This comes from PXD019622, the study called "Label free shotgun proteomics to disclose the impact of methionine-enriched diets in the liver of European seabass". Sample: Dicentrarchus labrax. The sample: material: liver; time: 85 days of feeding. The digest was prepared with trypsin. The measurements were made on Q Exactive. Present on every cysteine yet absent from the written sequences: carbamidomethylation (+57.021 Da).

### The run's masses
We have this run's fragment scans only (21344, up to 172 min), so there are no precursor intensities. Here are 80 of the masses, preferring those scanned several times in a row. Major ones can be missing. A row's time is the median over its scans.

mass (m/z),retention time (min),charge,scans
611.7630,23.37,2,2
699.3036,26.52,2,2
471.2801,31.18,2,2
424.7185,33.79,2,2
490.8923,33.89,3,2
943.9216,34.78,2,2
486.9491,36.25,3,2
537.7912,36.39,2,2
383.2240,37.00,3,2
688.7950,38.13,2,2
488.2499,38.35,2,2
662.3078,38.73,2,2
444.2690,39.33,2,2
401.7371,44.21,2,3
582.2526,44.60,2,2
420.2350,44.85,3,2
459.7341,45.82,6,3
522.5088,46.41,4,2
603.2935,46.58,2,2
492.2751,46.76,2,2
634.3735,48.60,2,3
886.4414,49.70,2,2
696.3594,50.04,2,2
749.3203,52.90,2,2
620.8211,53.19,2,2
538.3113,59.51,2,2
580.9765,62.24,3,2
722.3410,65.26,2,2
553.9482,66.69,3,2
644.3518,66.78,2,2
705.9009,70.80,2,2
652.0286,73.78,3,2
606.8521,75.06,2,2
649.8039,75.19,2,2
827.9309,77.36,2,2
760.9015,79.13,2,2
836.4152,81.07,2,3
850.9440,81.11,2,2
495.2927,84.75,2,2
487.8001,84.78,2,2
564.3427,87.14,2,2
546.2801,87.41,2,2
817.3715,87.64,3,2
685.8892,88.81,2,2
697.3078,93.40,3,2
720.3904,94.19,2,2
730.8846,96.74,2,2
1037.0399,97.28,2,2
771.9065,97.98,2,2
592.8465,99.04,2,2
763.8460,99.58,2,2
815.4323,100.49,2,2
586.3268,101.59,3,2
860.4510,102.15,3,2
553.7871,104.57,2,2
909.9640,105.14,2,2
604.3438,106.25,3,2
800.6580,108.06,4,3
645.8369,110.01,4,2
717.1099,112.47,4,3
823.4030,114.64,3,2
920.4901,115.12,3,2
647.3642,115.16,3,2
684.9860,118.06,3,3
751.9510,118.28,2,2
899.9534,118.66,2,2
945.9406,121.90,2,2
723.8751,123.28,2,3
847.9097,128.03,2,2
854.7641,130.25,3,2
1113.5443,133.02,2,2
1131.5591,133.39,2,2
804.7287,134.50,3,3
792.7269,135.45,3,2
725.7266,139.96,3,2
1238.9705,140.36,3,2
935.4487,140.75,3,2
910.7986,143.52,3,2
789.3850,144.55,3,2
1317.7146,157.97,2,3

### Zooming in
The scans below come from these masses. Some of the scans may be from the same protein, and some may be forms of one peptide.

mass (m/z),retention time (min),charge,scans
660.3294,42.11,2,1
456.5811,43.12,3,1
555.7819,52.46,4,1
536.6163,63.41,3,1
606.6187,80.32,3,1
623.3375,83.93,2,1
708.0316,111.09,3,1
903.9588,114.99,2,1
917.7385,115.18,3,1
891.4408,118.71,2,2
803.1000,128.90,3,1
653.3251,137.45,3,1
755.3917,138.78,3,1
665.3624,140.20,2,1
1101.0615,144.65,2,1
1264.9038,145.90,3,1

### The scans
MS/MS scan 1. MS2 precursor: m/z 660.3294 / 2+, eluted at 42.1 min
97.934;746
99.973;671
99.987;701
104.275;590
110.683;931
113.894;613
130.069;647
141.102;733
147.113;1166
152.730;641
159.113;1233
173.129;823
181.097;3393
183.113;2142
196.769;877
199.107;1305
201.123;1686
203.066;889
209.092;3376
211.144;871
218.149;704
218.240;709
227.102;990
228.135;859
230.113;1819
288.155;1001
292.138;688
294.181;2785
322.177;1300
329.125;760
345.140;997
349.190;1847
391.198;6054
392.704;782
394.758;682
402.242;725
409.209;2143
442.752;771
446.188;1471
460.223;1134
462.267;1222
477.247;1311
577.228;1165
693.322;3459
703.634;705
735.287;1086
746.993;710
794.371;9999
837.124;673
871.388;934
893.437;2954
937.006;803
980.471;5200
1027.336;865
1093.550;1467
Assignment: EPISVTSEQMAK - secure, 99%
Peak identities: y1 147.11, a2 199.11, y2-NH3 201.12, b2-H2O 209.09, PI internal 211.14, y2 218.15, b2 227.10, SVT internal 288.16, b3-H2O 322.18, SEQ internal 345.14, y3 349.19, b4-H2O 409.21, TSEQ internal 446.19, y4-NH3 460.22, y4 477.25, y6 693.32, y7 794.37, y8 893.44, y9 980.47, y10 1093.55

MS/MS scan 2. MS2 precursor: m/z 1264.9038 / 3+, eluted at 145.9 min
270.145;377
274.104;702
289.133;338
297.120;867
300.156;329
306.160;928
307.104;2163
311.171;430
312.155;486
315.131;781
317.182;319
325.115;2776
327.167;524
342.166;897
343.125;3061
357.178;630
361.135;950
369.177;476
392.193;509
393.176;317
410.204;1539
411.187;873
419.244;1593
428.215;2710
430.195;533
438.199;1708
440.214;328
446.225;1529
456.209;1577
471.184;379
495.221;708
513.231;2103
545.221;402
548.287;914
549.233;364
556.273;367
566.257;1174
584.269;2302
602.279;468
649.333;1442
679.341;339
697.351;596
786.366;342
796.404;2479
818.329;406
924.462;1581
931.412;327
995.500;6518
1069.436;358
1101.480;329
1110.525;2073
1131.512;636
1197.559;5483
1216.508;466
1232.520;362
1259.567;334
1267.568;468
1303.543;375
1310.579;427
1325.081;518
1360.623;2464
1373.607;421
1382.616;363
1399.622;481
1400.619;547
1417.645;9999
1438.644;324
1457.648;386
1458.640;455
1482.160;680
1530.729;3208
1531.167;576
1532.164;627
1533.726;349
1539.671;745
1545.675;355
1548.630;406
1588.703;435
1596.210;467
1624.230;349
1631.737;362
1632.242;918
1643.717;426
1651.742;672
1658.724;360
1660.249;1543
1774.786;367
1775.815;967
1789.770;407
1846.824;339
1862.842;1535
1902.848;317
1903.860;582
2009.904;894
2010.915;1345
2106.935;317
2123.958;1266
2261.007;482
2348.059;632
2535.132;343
Assignment: EGSSIGAIDSNLDWSHNFSNMLGYSDAQFTELMR - secure, 99%
Peak identities: b3 274.10, y2-NH3 289.13, AID internal 300.16, y2 306.16, DAQ internal 315.13, b4-H2O 343.13, GAID internal 357.18, b4 361.14, y3 419.24, IDSN internal 430.20, b5-H2O 456.21, b6-H2O 513.23, y4 548.29, b7-H2O 584.27, b7 602.28, y5 649.33, b8-H2O 697.35, y6 796.40, y7 924.46, y8 995.50, y9 1110.53, y10 1197.56, b13 1259.57, y21^2 1267.57, y22^2 1325.08, y11 1360.62, y12-NH3 1400.62, y12 1417.65, y24^2 1438.64, y25^2 1482.16, y13 1530.73, y26-NH3^2 1531.17, y26^2 1539.67, y27^2 1596.21, y28^2 1631.74, y28^2 M+1 1632.24, b16-H2O 1651.74, y29^2 1660.25, y15 1775.82, y16 1862.84, y17 2009.90, y17 M+1 2010.92, y18-NH3 2106.94, y18 2123.96, y19 2261.01, y20 2348.06

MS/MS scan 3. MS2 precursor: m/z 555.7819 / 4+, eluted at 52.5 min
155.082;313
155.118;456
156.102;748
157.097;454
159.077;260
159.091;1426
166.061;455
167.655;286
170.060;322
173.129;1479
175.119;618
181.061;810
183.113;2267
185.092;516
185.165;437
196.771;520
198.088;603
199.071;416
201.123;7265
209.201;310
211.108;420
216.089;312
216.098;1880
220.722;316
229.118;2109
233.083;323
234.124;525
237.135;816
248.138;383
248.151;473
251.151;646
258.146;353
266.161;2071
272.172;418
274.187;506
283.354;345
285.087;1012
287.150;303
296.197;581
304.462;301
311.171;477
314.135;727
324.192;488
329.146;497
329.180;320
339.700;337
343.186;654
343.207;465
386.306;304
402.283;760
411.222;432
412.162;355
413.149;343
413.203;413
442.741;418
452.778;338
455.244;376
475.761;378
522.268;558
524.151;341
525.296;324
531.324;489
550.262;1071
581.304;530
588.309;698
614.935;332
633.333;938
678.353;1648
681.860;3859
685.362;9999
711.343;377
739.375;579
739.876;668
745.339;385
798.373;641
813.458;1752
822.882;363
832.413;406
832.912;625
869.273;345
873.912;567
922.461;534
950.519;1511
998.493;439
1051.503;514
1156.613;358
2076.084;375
Assignment: EVLSQWDPSEVHKPGSTAPR - secure, 99%
Peak identities: PG internal 155.08, PS-CO internal 157.10, imm(W) 159.09, y1 175.12, PS internal 185.09, SQ-H2O internal 198.09, a2 201.12, b2-H2O 211.11, SQ internal 216.10, b2 229.12, VH internal 237.14, HK internal 266.16, y2 272.17, LSQ-H2O internal 311.17, PSE internal 314.14, b3-H2O 324.19, LSQ internal 329.18, y7^2 343.19, y3 343.21, b4-H2O 411.22, PSEV internal 413.20, y9^2 475.76, y10^2 525.30, PSEVH internal 550.26, y11-NH3^2 581.30, y6 588.31, y12^2 633.33, PSEVHK internal 678.35, y13^2 681.86, y7 685.36, y14^2 739.38, y14^2 M+1 739.88, y8 813.46, y15^2 832.41, y15^2 M+1 832.91, y9 950.52

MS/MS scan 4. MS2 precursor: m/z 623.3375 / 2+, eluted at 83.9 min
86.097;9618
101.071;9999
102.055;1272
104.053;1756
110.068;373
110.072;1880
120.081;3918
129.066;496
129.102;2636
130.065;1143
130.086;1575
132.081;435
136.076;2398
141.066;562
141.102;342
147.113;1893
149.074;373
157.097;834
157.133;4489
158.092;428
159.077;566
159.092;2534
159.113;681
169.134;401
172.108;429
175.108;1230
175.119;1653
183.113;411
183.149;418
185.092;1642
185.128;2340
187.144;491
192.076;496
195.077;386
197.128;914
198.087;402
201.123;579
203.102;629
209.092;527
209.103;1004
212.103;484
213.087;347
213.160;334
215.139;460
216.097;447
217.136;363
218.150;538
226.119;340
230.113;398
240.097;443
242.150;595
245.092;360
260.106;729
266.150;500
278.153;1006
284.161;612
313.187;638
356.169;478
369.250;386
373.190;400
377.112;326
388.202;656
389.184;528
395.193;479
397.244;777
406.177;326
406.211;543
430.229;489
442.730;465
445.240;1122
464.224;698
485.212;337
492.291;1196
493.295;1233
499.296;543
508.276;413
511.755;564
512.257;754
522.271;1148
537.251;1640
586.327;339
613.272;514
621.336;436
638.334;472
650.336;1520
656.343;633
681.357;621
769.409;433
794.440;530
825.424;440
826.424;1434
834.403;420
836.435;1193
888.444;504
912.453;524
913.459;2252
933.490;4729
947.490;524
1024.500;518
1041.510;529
Assignment: ALQPSVLMQMK - secure, 99%
Peak identities: imm(L/I) 86.10, imm(Q) 101.07, imm(M) 104.05, y1-H2O 129.10, y1-NH3 130.09, y1 147.11, a2 157.13, b2 185.13, PSV-H2O internal 266.15, y2 278.15, PSV internal 284.16, b3 313.19, LMQ internal 373.19, y3-H2O 388.20, y3-NH3 389.18, PSVL internal 397.24, y3 406.21, y9-H2O^2 522.27, y4 537.25, y5 650.34, PSVLMQ internal 656.34, y7 836.44, y8 933.49

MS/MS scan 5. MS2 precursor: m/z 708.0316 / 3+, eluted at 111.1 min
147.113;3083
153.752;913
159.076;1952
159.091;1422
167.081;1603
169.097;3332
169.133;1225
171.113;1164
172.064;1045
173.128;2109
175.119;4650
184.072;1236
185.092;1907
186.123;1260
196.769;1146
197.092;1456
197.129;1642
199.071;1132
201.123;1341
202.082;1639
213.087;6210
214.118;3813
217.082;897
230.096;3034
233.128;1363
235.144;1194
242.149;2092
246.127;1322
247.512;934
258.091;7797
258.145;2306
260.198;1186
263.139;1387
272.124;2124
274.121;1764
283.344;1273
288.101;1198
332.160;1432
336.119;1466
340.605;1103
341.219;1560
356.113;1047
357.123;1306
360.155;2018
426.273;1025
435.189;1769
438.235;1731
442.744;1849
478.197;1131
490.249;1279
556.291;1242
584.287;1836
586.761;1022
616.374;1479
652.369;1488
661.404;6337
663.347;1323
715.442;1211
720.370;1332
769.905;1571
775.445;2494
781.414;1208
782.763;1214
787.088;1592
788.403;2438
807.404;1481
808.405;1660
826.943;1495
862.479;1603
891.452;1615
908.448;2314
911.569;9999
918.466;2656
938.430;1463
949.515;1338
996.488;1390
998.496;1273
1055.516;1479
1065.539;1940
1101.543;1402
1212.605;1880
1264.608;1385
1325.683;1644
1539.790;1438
Assignment: VNPCIGGVIFFHETLYQK - secure, 99%
Peak identities: y1 147.11, a2 186.12, b2-NH3 197.09, b2 214.12, y2-NH3 258.15, y3 438.24, a5 556.29, b5 584.29, y5 652.37, y10^2 663.35, y13^2 769.91, y6 781.41, y7 918.47, y8 1065.54, y9 1212.61, y10 1325.68

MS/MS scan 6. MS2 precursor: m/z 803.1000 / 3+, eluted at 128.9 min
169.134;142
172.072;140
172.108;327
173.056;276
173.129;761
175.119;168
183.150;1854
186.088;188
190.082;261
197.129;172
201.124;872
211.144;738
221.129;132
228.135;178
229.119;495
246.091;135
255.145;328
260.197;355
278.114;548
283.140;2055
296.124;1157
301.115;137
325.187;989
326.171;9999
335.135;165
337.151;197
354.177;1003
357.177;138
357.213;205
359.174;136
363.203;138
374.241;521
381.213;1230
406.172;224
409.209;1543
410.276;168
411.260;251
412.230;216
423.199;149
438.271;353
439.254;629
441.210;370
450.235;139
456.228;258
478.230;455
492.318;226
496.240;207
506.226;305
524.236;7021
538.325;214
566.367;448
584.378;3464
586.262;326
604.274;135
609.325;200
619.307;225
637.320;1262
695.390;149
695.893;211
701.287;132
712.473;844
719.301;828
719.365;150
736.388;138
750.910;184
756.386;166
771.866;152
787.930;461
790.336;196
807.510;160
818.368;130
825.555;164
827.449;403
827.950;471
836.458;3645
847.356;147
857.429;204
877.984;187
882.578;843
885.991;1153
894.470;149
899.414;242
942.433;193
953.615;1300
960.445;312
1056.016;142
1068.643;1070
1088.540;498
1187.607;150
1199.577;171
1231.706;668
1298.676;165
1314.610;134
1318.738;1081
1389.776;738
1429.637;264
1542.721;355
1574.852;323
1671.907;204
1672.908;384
Assignment: [-17.0265]-QSPIDIVPGQASYDAGLKPLNLK - secure, 99%
Peak identities: VP-CO internal 169.13, PI-CO internal 183.15, GQ internal 186.09, VP internal 197.13, ID-CO internal 201.12, PI internal 211.14, LN internal 228.14, ID internal 229.12, y2 260.20, b3-H2O 278.11, PGQ internal 283.14, b3 296.12, PLN internal 325.19, PID internal 326.17, PGQA internal 354.18, DAGL internal 357.18, y3-NH3 357.21, y3 374.24, a4 381.21, b4 409.21, PLNL internal 438.27, PIDI internal 439.25, PGQAS internal 441.21, a5 496.24, b5-H2O 506.23, b5 524.24, PIDIV internal 538.33, y5 584.38, PGQASY internal 604.27, a6 609.33, b6-H2O 619.31, b6 637.32, y13^2 695.39, y13^2 M+1 695.89, y6 712.47, b7-NH3 719.37, b7 736.39, y14-NH3^2 750.91, y15^2 787.93, y7 825.56, y16-H2O^2 827.45, y16-NH3^2 827.95, y16^2 836.46, y8 882.58, y17^2 885.99, y9 953.62, y10 1068.64, y11 1231.71, y12 1318.74, y13 1389.78, y15 1574.85, y16 1671.91, y16 M+1 1672.91

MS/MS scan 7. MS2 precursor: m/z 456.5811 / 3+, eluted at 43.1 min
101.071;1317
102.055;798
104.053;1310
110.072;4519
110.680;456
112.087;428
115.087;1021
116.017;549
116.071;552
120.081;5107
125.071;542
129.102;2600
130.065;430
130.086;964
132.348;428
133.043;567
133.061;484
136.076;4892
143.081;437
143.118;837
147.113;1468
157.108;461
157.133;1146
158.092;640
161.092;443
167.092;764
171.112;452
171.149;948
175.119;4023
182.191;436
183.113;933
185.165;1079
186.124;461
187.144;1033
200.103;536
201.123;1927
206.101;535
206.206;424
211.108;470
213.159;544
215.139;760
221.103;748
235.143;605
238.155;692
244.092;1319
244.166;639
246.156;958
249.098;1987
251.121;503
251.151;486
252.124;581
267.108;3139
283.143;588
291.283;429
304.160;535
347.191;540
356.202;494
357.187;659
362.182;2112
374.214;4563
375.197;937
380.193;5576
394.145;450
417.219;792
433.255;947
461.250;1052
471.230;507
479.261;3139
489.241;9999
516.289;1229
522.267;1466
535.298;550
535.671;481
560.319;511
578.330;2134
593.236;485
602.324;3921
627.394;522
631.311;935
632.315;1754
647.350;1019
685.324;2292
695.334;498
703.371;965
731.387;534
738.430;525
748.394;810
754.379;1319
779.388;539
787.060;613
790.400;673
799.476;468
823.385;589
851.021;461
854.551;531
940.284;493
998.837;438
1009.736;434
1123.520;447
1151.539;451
Assignment: EHLVVSTLDQAR - secure, 99%
Peak identities: imm(Q) 101.07, a1 102.06, imm(H) 110.07, imm(R-NH3) 112.09, y1-H2O 157.11, y1-NH3 158.09, y1 175.12, LV-CO internal 185.17, TL-CO internal 187.14, QA internal 200.10, LV internal 213.16, TL internal 215.14, DQ internal 244.09, y2 246.16, b2-H2O 249.10, HL internal 251.15, b2 267.11, y3-H2O 356.20, y3-NH3 357.19, b3-H2O 362.18, y3 374.21, b3 380.19, b4-H2O 461.25, y4-H2O 471.23, b4 479.26, y4 489.24, b5-H2O 560.32, b5 578.33, y5 602.32, b6-H2O 647.35, y6 703.37, b7-H2O 748.39, y7 790.40
Looks chimeric with: MFDVGGQR, charge 2, m/z 455.22; its peaks: b3 394.15, y4 417.22, y5 516.29, y6 631.31

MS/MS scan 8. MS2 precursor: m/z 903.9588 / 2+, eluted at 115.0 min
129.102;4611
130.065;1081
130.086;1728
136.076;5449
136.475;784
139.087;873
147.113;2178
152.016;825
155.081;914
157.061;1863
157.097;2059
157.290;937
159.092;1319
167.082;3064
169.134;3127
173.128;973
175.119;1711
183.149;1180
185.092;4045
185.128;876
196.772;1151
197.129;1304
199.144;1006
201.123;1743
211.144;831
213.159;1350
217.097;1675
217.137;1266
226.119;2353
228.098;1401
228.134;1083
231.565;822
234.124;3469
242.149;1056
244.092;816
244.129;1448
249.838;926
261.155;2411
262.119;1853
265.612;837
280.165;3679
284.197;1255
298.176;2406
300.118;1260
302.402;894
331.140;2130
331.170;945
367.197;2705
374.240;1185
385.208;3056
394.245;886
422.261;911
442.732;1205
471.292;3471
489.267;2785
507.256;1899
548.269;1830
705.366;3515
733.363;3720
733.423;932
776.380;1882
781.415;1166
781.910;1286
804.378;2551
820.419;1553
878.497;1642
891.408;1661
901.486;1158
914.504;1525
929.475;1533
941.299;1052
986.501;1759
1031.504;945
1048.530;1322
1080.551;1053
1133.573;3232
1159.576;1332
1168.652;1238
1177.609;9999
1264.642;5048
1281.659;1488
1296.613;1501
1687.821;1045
Assignment: SSAPSLSPSDYLLDINK - secure, 99%
Peak identities: y1-H2O 129.10, y1-NH3 130.09, imm(Y) 136.08, y1 147.11, b2-H2O 157.06, b3-H2O 228.10, y2-NH3 244.13, y2 261.16, PSL-H2O internal 280.17, PSL internal 298.18, PSD internal 300.12, y3 374.24, PSLS internal 385.21, y4 489.27, y14^2 781.42, y14^2 M+1 781.91, y7 878.50, y9 1080.55, y10 1177.61, y11 1264.64

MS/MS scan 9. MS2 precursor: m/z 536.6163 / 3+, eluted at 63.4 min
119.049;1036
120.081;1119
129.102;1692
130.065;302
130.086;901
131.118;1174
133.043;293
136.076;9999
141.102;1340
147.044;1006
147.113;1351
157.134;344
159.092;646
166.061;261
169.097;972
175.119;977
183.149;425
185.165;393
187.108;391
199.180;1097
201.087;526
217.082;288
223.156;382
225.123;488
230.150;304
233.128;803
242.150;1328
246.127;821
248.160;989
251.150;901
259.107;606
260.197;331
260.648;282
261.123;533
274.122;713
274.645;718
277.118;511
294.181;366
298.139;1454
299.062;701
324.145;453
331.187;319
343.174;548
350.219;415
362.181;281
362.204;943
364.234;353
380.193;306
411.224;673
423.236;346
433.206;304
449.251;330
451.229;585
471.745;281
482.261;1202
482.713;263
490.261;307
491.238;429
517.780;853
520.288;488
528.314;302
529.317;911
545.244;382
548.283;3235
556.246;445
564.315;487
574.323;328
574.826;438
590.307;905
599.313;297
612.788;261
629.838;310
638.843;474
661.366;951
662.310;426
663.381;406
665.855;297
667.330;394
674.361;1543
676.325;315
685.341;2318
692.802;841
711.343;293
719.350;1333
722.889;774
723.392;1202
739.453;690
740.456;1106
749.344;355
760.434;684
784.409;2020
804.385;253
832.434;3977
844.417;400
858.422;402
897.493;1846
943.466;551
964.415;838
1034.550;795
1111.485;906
Assignment: YPAELHLVHWNTK - secure, 99%
Peak identities: y1-H2O 129.10, y1-NH3 130.09, imm(Y) 136.08, PA-CO internal 141.10, y1 147.11, imm(W) 159.09, PA internal 169.10, AE internal 201.09, LH-CO internal 223.16, y2-H2O 230.15, a2 233.13, y2 248.16, LH internal 251.15, b2 261.12, y4^2 274.65, PAE internal 298.14, HW internal 324.15, y5^2 343.17, HLV internal 350.22, ELH-H2O internal 362.18, y3 362.20, LHL internal 364.23, ELH internal 380.19, PAEL internal 411.22, y7^2 449.25, AELH internal 451.23, y12^3 482.26, y8^2 517.78, y4 548.28, y9^2 574.32, y9^2 M+1 574.83, y10-H2O^2 629.84, y10^2 638.84, PAELHL internal 661.37, y11-NH3^2 665.86, y5-H2O 667.33, y11^2 674.36, y5 685.34, b6 711.34, y12^2 722.89, y12^2 M+1 723.39, y6 784.41, y7 897.49, y8 1034.55

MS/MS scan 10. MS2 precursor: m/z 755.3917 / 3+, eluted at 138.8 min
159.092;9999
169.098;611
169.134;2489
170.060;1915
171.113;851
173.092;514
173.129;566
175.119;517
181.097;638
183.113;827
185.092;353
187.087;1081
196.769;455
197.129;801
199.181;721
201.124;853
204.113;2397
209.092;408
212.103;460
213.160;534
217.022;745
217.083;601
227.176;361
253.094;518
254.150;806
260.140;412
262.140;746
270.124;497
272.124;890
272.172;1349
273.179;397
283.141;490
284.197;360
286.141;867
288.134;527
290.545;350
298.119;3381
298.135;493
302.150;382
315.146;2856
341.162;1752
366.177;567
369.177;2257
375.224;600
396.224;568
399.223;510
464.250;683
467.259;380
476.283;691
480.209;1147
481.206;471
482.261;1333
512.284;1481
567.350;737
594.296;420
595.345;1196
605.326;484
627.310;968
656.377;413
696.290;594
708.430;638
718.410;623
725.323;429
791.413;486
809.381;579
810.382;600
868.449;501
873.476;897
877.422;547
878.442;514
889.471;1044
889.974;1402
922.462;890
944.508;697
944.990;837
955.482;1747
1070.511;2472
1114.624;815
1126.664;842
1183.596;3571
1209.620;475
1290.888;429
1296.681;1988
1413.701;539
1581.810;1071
Assignment: ATWQPVGDLLIDSLQDHIDK - secure, 99%
Peak identities: imm(W) 159.09, b2 173.09, PVG internal 254.15, y2 262.14, VGD internal 272.12, GDL internal 286.14, b3-H2O 341.16, DHI internal 366.18, PVGD internal 369.18, y3 375.22, GDLL internal 399.22, DHID internal 481.21, PVGDL internal 482.26, y4 512.28, PVGDLL internal 595.35, y5 627.31, y14^2 791.41, y7 868.45, y16^2 889.47, y16^2 M+1 889.97, y17-NH3^2 944.99, y8 955.48, y9 1070.51, y10 1183.60, y11 1296.68, y14 1581.81

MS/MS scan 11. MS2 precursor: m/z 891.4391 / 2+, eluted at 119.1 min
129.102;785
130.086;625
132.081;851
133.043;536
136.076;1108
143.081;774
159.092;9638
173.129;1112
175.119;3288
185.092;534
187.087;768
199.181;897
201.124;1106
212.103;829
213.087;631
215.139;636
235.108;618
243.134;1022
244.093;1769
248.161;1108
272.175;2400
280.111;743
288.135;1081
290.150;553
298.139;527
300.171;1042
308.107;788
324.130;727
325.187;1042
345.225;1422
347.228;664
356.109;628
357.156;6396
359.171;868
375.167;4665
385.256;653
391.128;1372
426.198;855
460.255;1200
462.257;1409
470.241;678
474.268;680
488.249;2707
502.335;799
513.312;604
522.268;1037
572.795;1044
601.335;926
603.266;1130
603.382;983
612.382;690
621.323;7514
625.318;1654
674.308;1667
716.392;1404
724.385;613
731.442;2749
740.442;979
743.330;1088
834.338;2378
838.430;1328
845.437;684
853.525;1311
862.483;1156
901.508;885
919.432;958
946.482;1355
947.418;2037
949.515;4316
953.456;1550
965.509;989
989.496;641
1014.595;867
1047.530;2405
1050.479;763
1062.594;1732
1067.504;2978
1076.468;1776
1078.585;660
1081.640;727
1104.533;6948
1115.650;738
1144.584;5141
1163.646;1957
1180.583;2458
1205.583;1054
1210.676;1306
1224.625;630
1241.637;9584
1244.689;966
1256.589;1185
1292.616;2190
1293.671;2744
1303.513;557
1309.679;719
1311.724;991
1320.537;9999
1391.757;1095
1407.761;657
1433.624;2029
Assignment: AAFSLSTPEQIDEAFR - probable, 90%
Peak identities: b2 143.08, y1 175.12, b3 290.15, b4-H2O 359.17, y4 522.27, y9 1104.53, y10 1205.58, y11 1292.62

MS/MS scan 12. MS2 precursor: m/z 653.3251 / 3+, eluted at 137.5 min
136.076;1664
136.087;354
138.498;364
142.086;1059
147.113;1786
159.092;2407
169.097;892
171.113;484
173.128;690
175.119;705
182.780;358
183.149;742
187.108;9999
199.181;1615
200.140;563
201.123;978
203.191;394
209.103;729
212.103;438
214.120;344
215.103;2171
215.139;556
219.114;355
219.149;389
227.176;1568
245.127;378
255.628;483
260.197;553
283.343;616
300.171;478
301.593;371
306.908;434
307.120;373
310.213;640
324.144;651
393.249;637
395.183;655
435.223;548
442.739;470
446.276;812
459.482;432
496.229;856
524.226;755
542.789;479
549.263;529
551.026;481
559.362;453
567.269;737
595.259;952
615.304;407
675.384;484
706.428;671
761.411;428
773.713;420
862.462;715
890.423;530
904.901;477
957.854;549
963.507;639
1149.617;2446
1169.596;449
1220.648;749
Assignment: DVAEWHAPSAGMFLWIK - secure, 99%
Peak identities: y1 147.11, imm(W) 159.09, AP internal 169.10, VA internal 171.11, a2 187.11, HA internal 209.10, b2 215.10, y2 260.20, LW internal 300.17, WH internal 324.14, WHA internal 395.18, y3 446.28, AEWH internal 524.23, y4 559.36, y5 706.43, y10 1149.62, y11 1220.65

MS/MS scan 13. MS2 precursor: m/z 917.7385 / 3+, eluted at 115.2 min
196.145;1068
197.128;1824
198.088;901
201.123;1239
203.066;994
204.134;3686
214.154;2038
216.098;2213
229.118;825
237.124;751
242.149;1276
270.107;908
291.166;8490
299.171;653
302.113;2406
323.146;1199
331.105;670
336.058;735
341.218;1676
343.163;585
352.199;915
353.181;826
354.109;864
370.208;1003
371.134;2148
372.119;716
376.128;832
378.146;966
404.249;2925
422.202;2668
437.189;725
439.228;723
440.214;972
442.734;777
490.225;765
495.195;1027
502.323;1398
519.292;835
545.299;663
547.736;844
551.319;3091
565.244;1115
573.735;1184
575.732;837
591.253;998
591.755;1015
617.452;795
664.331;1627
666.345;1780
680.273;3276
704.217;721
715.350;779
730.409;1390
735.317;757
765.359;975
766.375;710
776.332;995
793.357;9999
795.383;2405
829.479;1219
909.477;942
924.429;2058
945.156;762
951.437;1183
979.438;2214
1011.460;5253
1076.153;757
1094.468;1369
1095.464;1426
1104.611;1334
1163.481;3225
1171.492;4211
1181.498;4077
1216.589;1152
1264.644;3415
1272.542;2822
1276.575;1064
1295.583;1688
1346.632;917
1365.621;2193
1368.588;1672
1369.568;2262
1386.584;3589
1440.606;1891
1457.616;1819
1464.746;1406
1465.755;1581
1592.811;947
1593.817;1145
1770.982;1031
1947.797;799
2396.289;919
Assignment: NAHNQDLWDSLANTCSEEDFISGK - secure, 99%
Peak identities: NT-H2O internal 198.09, SL internal 201.12, DS internal 203.07, y2 204.13, NT internal 216.10, DL internal 229.12, y3 291.17, LAN internal 299.17, WD internal 302.11, b3 323.15, NTC internal 376.13, y4 404.25, b4 437.19, b8^2 490.23, HNQD internal 495.20, b9^2 547.74, y5 551.32, b5 565.24, b10^2 591.25, b10^2 M+1 591.76, y6 666.35, b6 680.27, a7 765.36, b7-NH3 776.33, b7 793.36, y7 795.38, y8 924.43, a8 951.44, b8 979.44, y9 1011.46, b9 1094.47, b9 M+1 1095.46, b10-H2O 1163.48, y10 1171.49, b10 1181.50, y11 1272.54, b11-H2O 1276.58, b12 1365.62, y12-NH3 1369.57, y12 1386.58, y13-NH3 1440.61, y13 1457.62
Looks chimeric with: QIQSLCFQVNNLLEK, charge 2, m/z 917.48; its peaks: b2 242.15, b3 370.21, y4 502.32, y6 730.41, y7 829.48, y9 1104.61, y12 1464.75, y13 1592.81

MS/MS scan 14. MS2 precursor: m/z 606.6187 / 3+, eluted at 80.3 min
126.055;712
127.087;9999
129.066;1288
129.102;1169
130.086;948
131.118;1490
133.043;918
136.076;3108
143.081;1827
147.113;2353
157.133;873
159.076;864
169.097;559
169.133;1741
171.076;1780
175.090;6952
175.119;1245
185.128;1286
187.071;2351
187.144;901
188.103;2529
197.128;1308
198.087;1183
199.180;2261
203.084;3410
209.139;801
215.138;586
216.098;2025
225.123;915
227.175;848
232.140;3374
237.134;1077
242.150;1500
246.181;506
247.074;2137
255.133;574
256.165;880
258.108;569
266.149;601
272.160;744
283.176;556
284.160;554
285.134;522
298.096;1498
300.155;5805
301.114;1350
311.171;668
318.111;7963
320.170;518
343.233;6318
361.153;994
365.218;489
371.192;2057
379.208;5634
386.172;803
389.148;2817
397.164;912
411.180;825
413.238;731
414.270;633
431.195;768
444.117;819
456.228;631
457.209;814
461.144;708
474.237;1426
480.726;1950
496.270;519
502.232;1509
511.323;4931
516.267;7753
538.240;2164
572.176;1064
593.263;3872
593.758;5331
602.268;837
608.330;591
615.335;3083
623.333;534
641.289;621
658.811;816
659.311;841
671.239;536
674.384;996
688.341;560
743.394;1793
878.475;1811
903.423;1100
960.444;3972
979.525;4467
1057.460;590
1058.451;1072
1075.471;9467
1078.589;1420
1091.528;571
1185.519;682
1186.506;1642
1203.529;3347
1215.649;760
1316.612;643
Assignment: AADRKSNDMNACHLSK - probable, 90%
Peak identities: y1-H2O 129.10, y1-NH3 130.09, imm(C(cam)) 133.04, b2 143.08, y1 147.11, b3 258.11, y8^2 480.73, y9^2 538.24, b7 743.39, y8 960.44, y9-H2O 1057.46, y9-NH3 1058.45, y9 1075.47

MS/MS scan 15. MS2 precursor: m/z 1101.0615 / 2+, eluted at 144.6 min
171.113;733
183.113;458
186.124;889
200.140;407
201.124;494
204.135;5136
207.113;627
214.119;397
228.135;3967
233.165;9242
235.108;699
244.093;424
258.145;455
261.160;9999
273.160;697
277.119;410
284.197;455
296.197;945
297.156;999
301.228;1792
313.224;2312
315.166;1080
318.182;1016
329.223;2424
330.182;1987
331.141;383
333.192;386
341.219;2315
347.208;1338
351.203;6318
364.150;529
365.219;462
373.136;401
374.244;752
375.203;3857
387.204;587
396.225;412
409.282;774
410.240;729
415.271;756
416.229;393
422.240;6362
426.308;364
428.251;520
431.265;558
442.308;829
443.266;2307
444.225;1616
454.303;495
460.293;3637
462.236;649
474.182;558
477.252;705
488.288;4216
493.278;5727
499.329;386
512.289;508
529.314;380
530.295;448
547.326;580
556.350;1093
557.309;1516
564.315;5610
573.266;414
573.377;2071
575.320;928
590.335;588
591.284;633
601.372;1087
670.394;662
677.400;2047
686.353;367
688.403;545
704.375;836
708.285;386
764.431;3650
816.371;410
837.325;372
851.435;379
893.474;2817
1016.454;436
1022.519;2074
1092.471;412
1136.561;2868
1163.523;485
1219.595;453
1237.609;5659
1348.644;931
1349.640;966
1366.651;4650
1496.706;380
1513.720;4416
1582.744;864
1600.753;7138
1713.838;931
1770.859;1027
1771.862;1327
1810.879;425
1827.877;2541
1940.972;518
Assignment: LFIGGLSFETNEESLAAAFGK - secure, 99%
Peak identities: IG internal 171.11, LS-H2O internal 183.11, y2-H2O 186.12, LS internal 201.12, y2 204.14, SF-CO internal 207.11, AAA internal 214.12, IGG internal 228.14, a2 233.17, SF internal 235.11, NE internal 244.09, GLS internal 258.15, b2 261.16, FE internal 277.12, GGLS internal 315.17, FIG internal 318.18, y3-H2O 333.19, IGGL internal 341.22, y3 351.20, SFE internal 364.15, NEE internal 373.14, b3 374.24, FIGG internal 375.20, y4 422.24, b4 431.27, a5 460.29, ETNE internal 474.18, b5 488.29, y5 493.28, y6 564.32, a6 573.38, b6 601.37, b7-H2O 670.39, y7 677.40, b7 688.40, y8 764.43, y9 893.47, y10 1022.52, y11 1136.56, y12-H2O 1219.60, y12 1237.61, y13-H2O 1348.64, y13-H2O M+1 1349.64, y13 1366.65, y14-NH3 1496.71, y14 1513.72, y15-H2O 1582.74, y15 1600.75, y16 1713.84, y17 1770.86, y17 M+1 1771.86, y18 1827.88, y19 1940.97

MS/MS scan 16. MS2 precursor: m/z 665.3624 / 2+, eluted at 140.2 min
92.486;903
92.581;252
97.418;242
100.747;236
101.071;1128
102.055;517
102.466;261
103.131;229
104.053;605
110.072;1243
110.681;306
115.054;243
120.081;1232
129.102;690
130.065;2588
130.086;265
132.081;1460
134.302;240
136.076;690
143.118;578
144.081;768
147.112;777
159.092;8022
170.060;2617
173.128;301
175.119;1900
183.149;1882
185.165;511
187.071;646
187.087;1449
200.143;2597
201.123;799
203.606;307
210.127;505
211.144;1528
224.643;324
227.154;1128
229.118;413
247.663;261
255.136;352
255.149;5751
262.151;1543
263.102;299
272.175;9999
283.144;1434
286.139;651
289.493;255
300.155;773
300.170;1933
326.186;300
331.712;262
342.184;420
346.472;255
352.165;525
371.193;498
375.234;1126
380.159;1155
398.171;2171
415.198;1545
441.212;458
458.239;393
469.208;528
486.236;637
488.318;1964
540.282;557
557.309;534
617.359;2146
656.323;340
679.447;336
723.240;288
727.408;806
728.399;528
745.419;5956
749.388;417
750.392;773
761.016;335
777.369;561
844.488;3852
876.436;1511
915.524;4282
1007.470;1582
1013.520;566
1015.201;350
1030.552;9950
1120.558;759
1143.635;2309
Assignment: WLDAVQELLSR - secure, 99%
Peak identities: imm(Q) 101.07, imm(E) 102.06, imm(W) 159.09, LS-CO internal 173.13, y1 175.12, DA internal 187.07, LS internal 201.12, LD internal 229.12, y2 262.15, a2 272.18, DAV internal 286.14, LDA internal 300.16, b2 300.17, QEL internal 371.19, y3 375.23, b3 415.20, a4 458.24, b4 486.24, y4 488.32, y5 617.36, y6-H2O 727.41, y6-NH3 728.40, y6 745.42, y7 844.49, y8 915.52, y9-NH3 1013.52, y9 1030.55, y10 1143.64

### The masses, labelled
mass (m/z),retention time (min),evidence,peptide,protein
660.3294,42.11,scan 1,EPISVTSEQMAK,Carbonic anhydrase (A0A8C4HQX5)
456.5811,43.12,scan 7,EHLVVSTLDQAR,utrn
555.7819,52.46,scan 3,EVLSQWDPSEVHKPGSTAPR,aadat
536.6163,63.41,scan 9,YPAELHLVHWNTK,Carbonic anhydrase (A0A8C4HQX5)
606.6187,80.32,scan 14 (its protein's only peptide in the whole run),AADRKSNDMNACHLSK,Cyclin-dependent kinase inhibitor 1C (A0A8C4IEM2) (rests on one peptide)
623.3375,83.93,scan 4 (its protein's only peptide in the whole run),ALQPSVLMQMK,commd5 (rests on one peptide)
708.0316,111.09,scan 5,VNPCIGGVIFFHETLYQK,Fructose-bisphosphate aldolase (A0A8C4F7V1)
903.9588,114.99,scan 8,SSAPSLSPSDYLLDINK,utrn
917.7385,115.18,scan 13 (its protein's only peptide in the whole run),NAHNQDLWDSLANTCSEEDFISGK,erap2 (rests on one peptide)
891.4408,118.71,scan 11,AAFSLSTPEQIDEAFR,aadat
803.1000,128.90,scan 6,[-17.0265]-QSPIDIVPGQASYDAGLKPLNLK,Carbonic anhydrase (A0A8C4HQX5)
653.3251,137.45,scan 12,DVAEWHAPSAGMFLWIK,aadat
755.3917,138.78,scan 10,ATWQPVGDLLIDSLQDHIDK,utrn
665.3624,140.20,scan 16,WLDAVQELLSR,utrn
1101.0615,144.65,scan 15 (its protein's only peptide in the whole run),LFIGGLSFETNEESLAAAFGK,cirbpa (rests on one peptide)
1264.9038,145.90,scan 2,EGSSIGAIDSNLDWSHNFSNMLGYSDAQFTELMR,Citrate synthase (A0A172EAL9)

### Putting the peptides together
- Scans 1, 6 and 9: 3 peptides of Carbonic anhydrase (A0A8C4HQX5). These scans cover residues 29-51, 115-127 and 214-225 of its 261 residues.
- Scans 3, 11 and 12: 3 peptides of Kynurenine/alpha-aminoadipate aminotransferase, mitochondrial (aadat, A0A8C4F2Q4). These scans cover residues 200-219, 370-386 and 427-442 of its 452 residues.
- Scans 7, 8, 10 and 16: 4 peptides of Utrophin (utrn, A0A8C4ESG3). These scans cover residues 1007-1017, 1888-1904, 2740-2751 and 2842-2861 of its 3546 residues.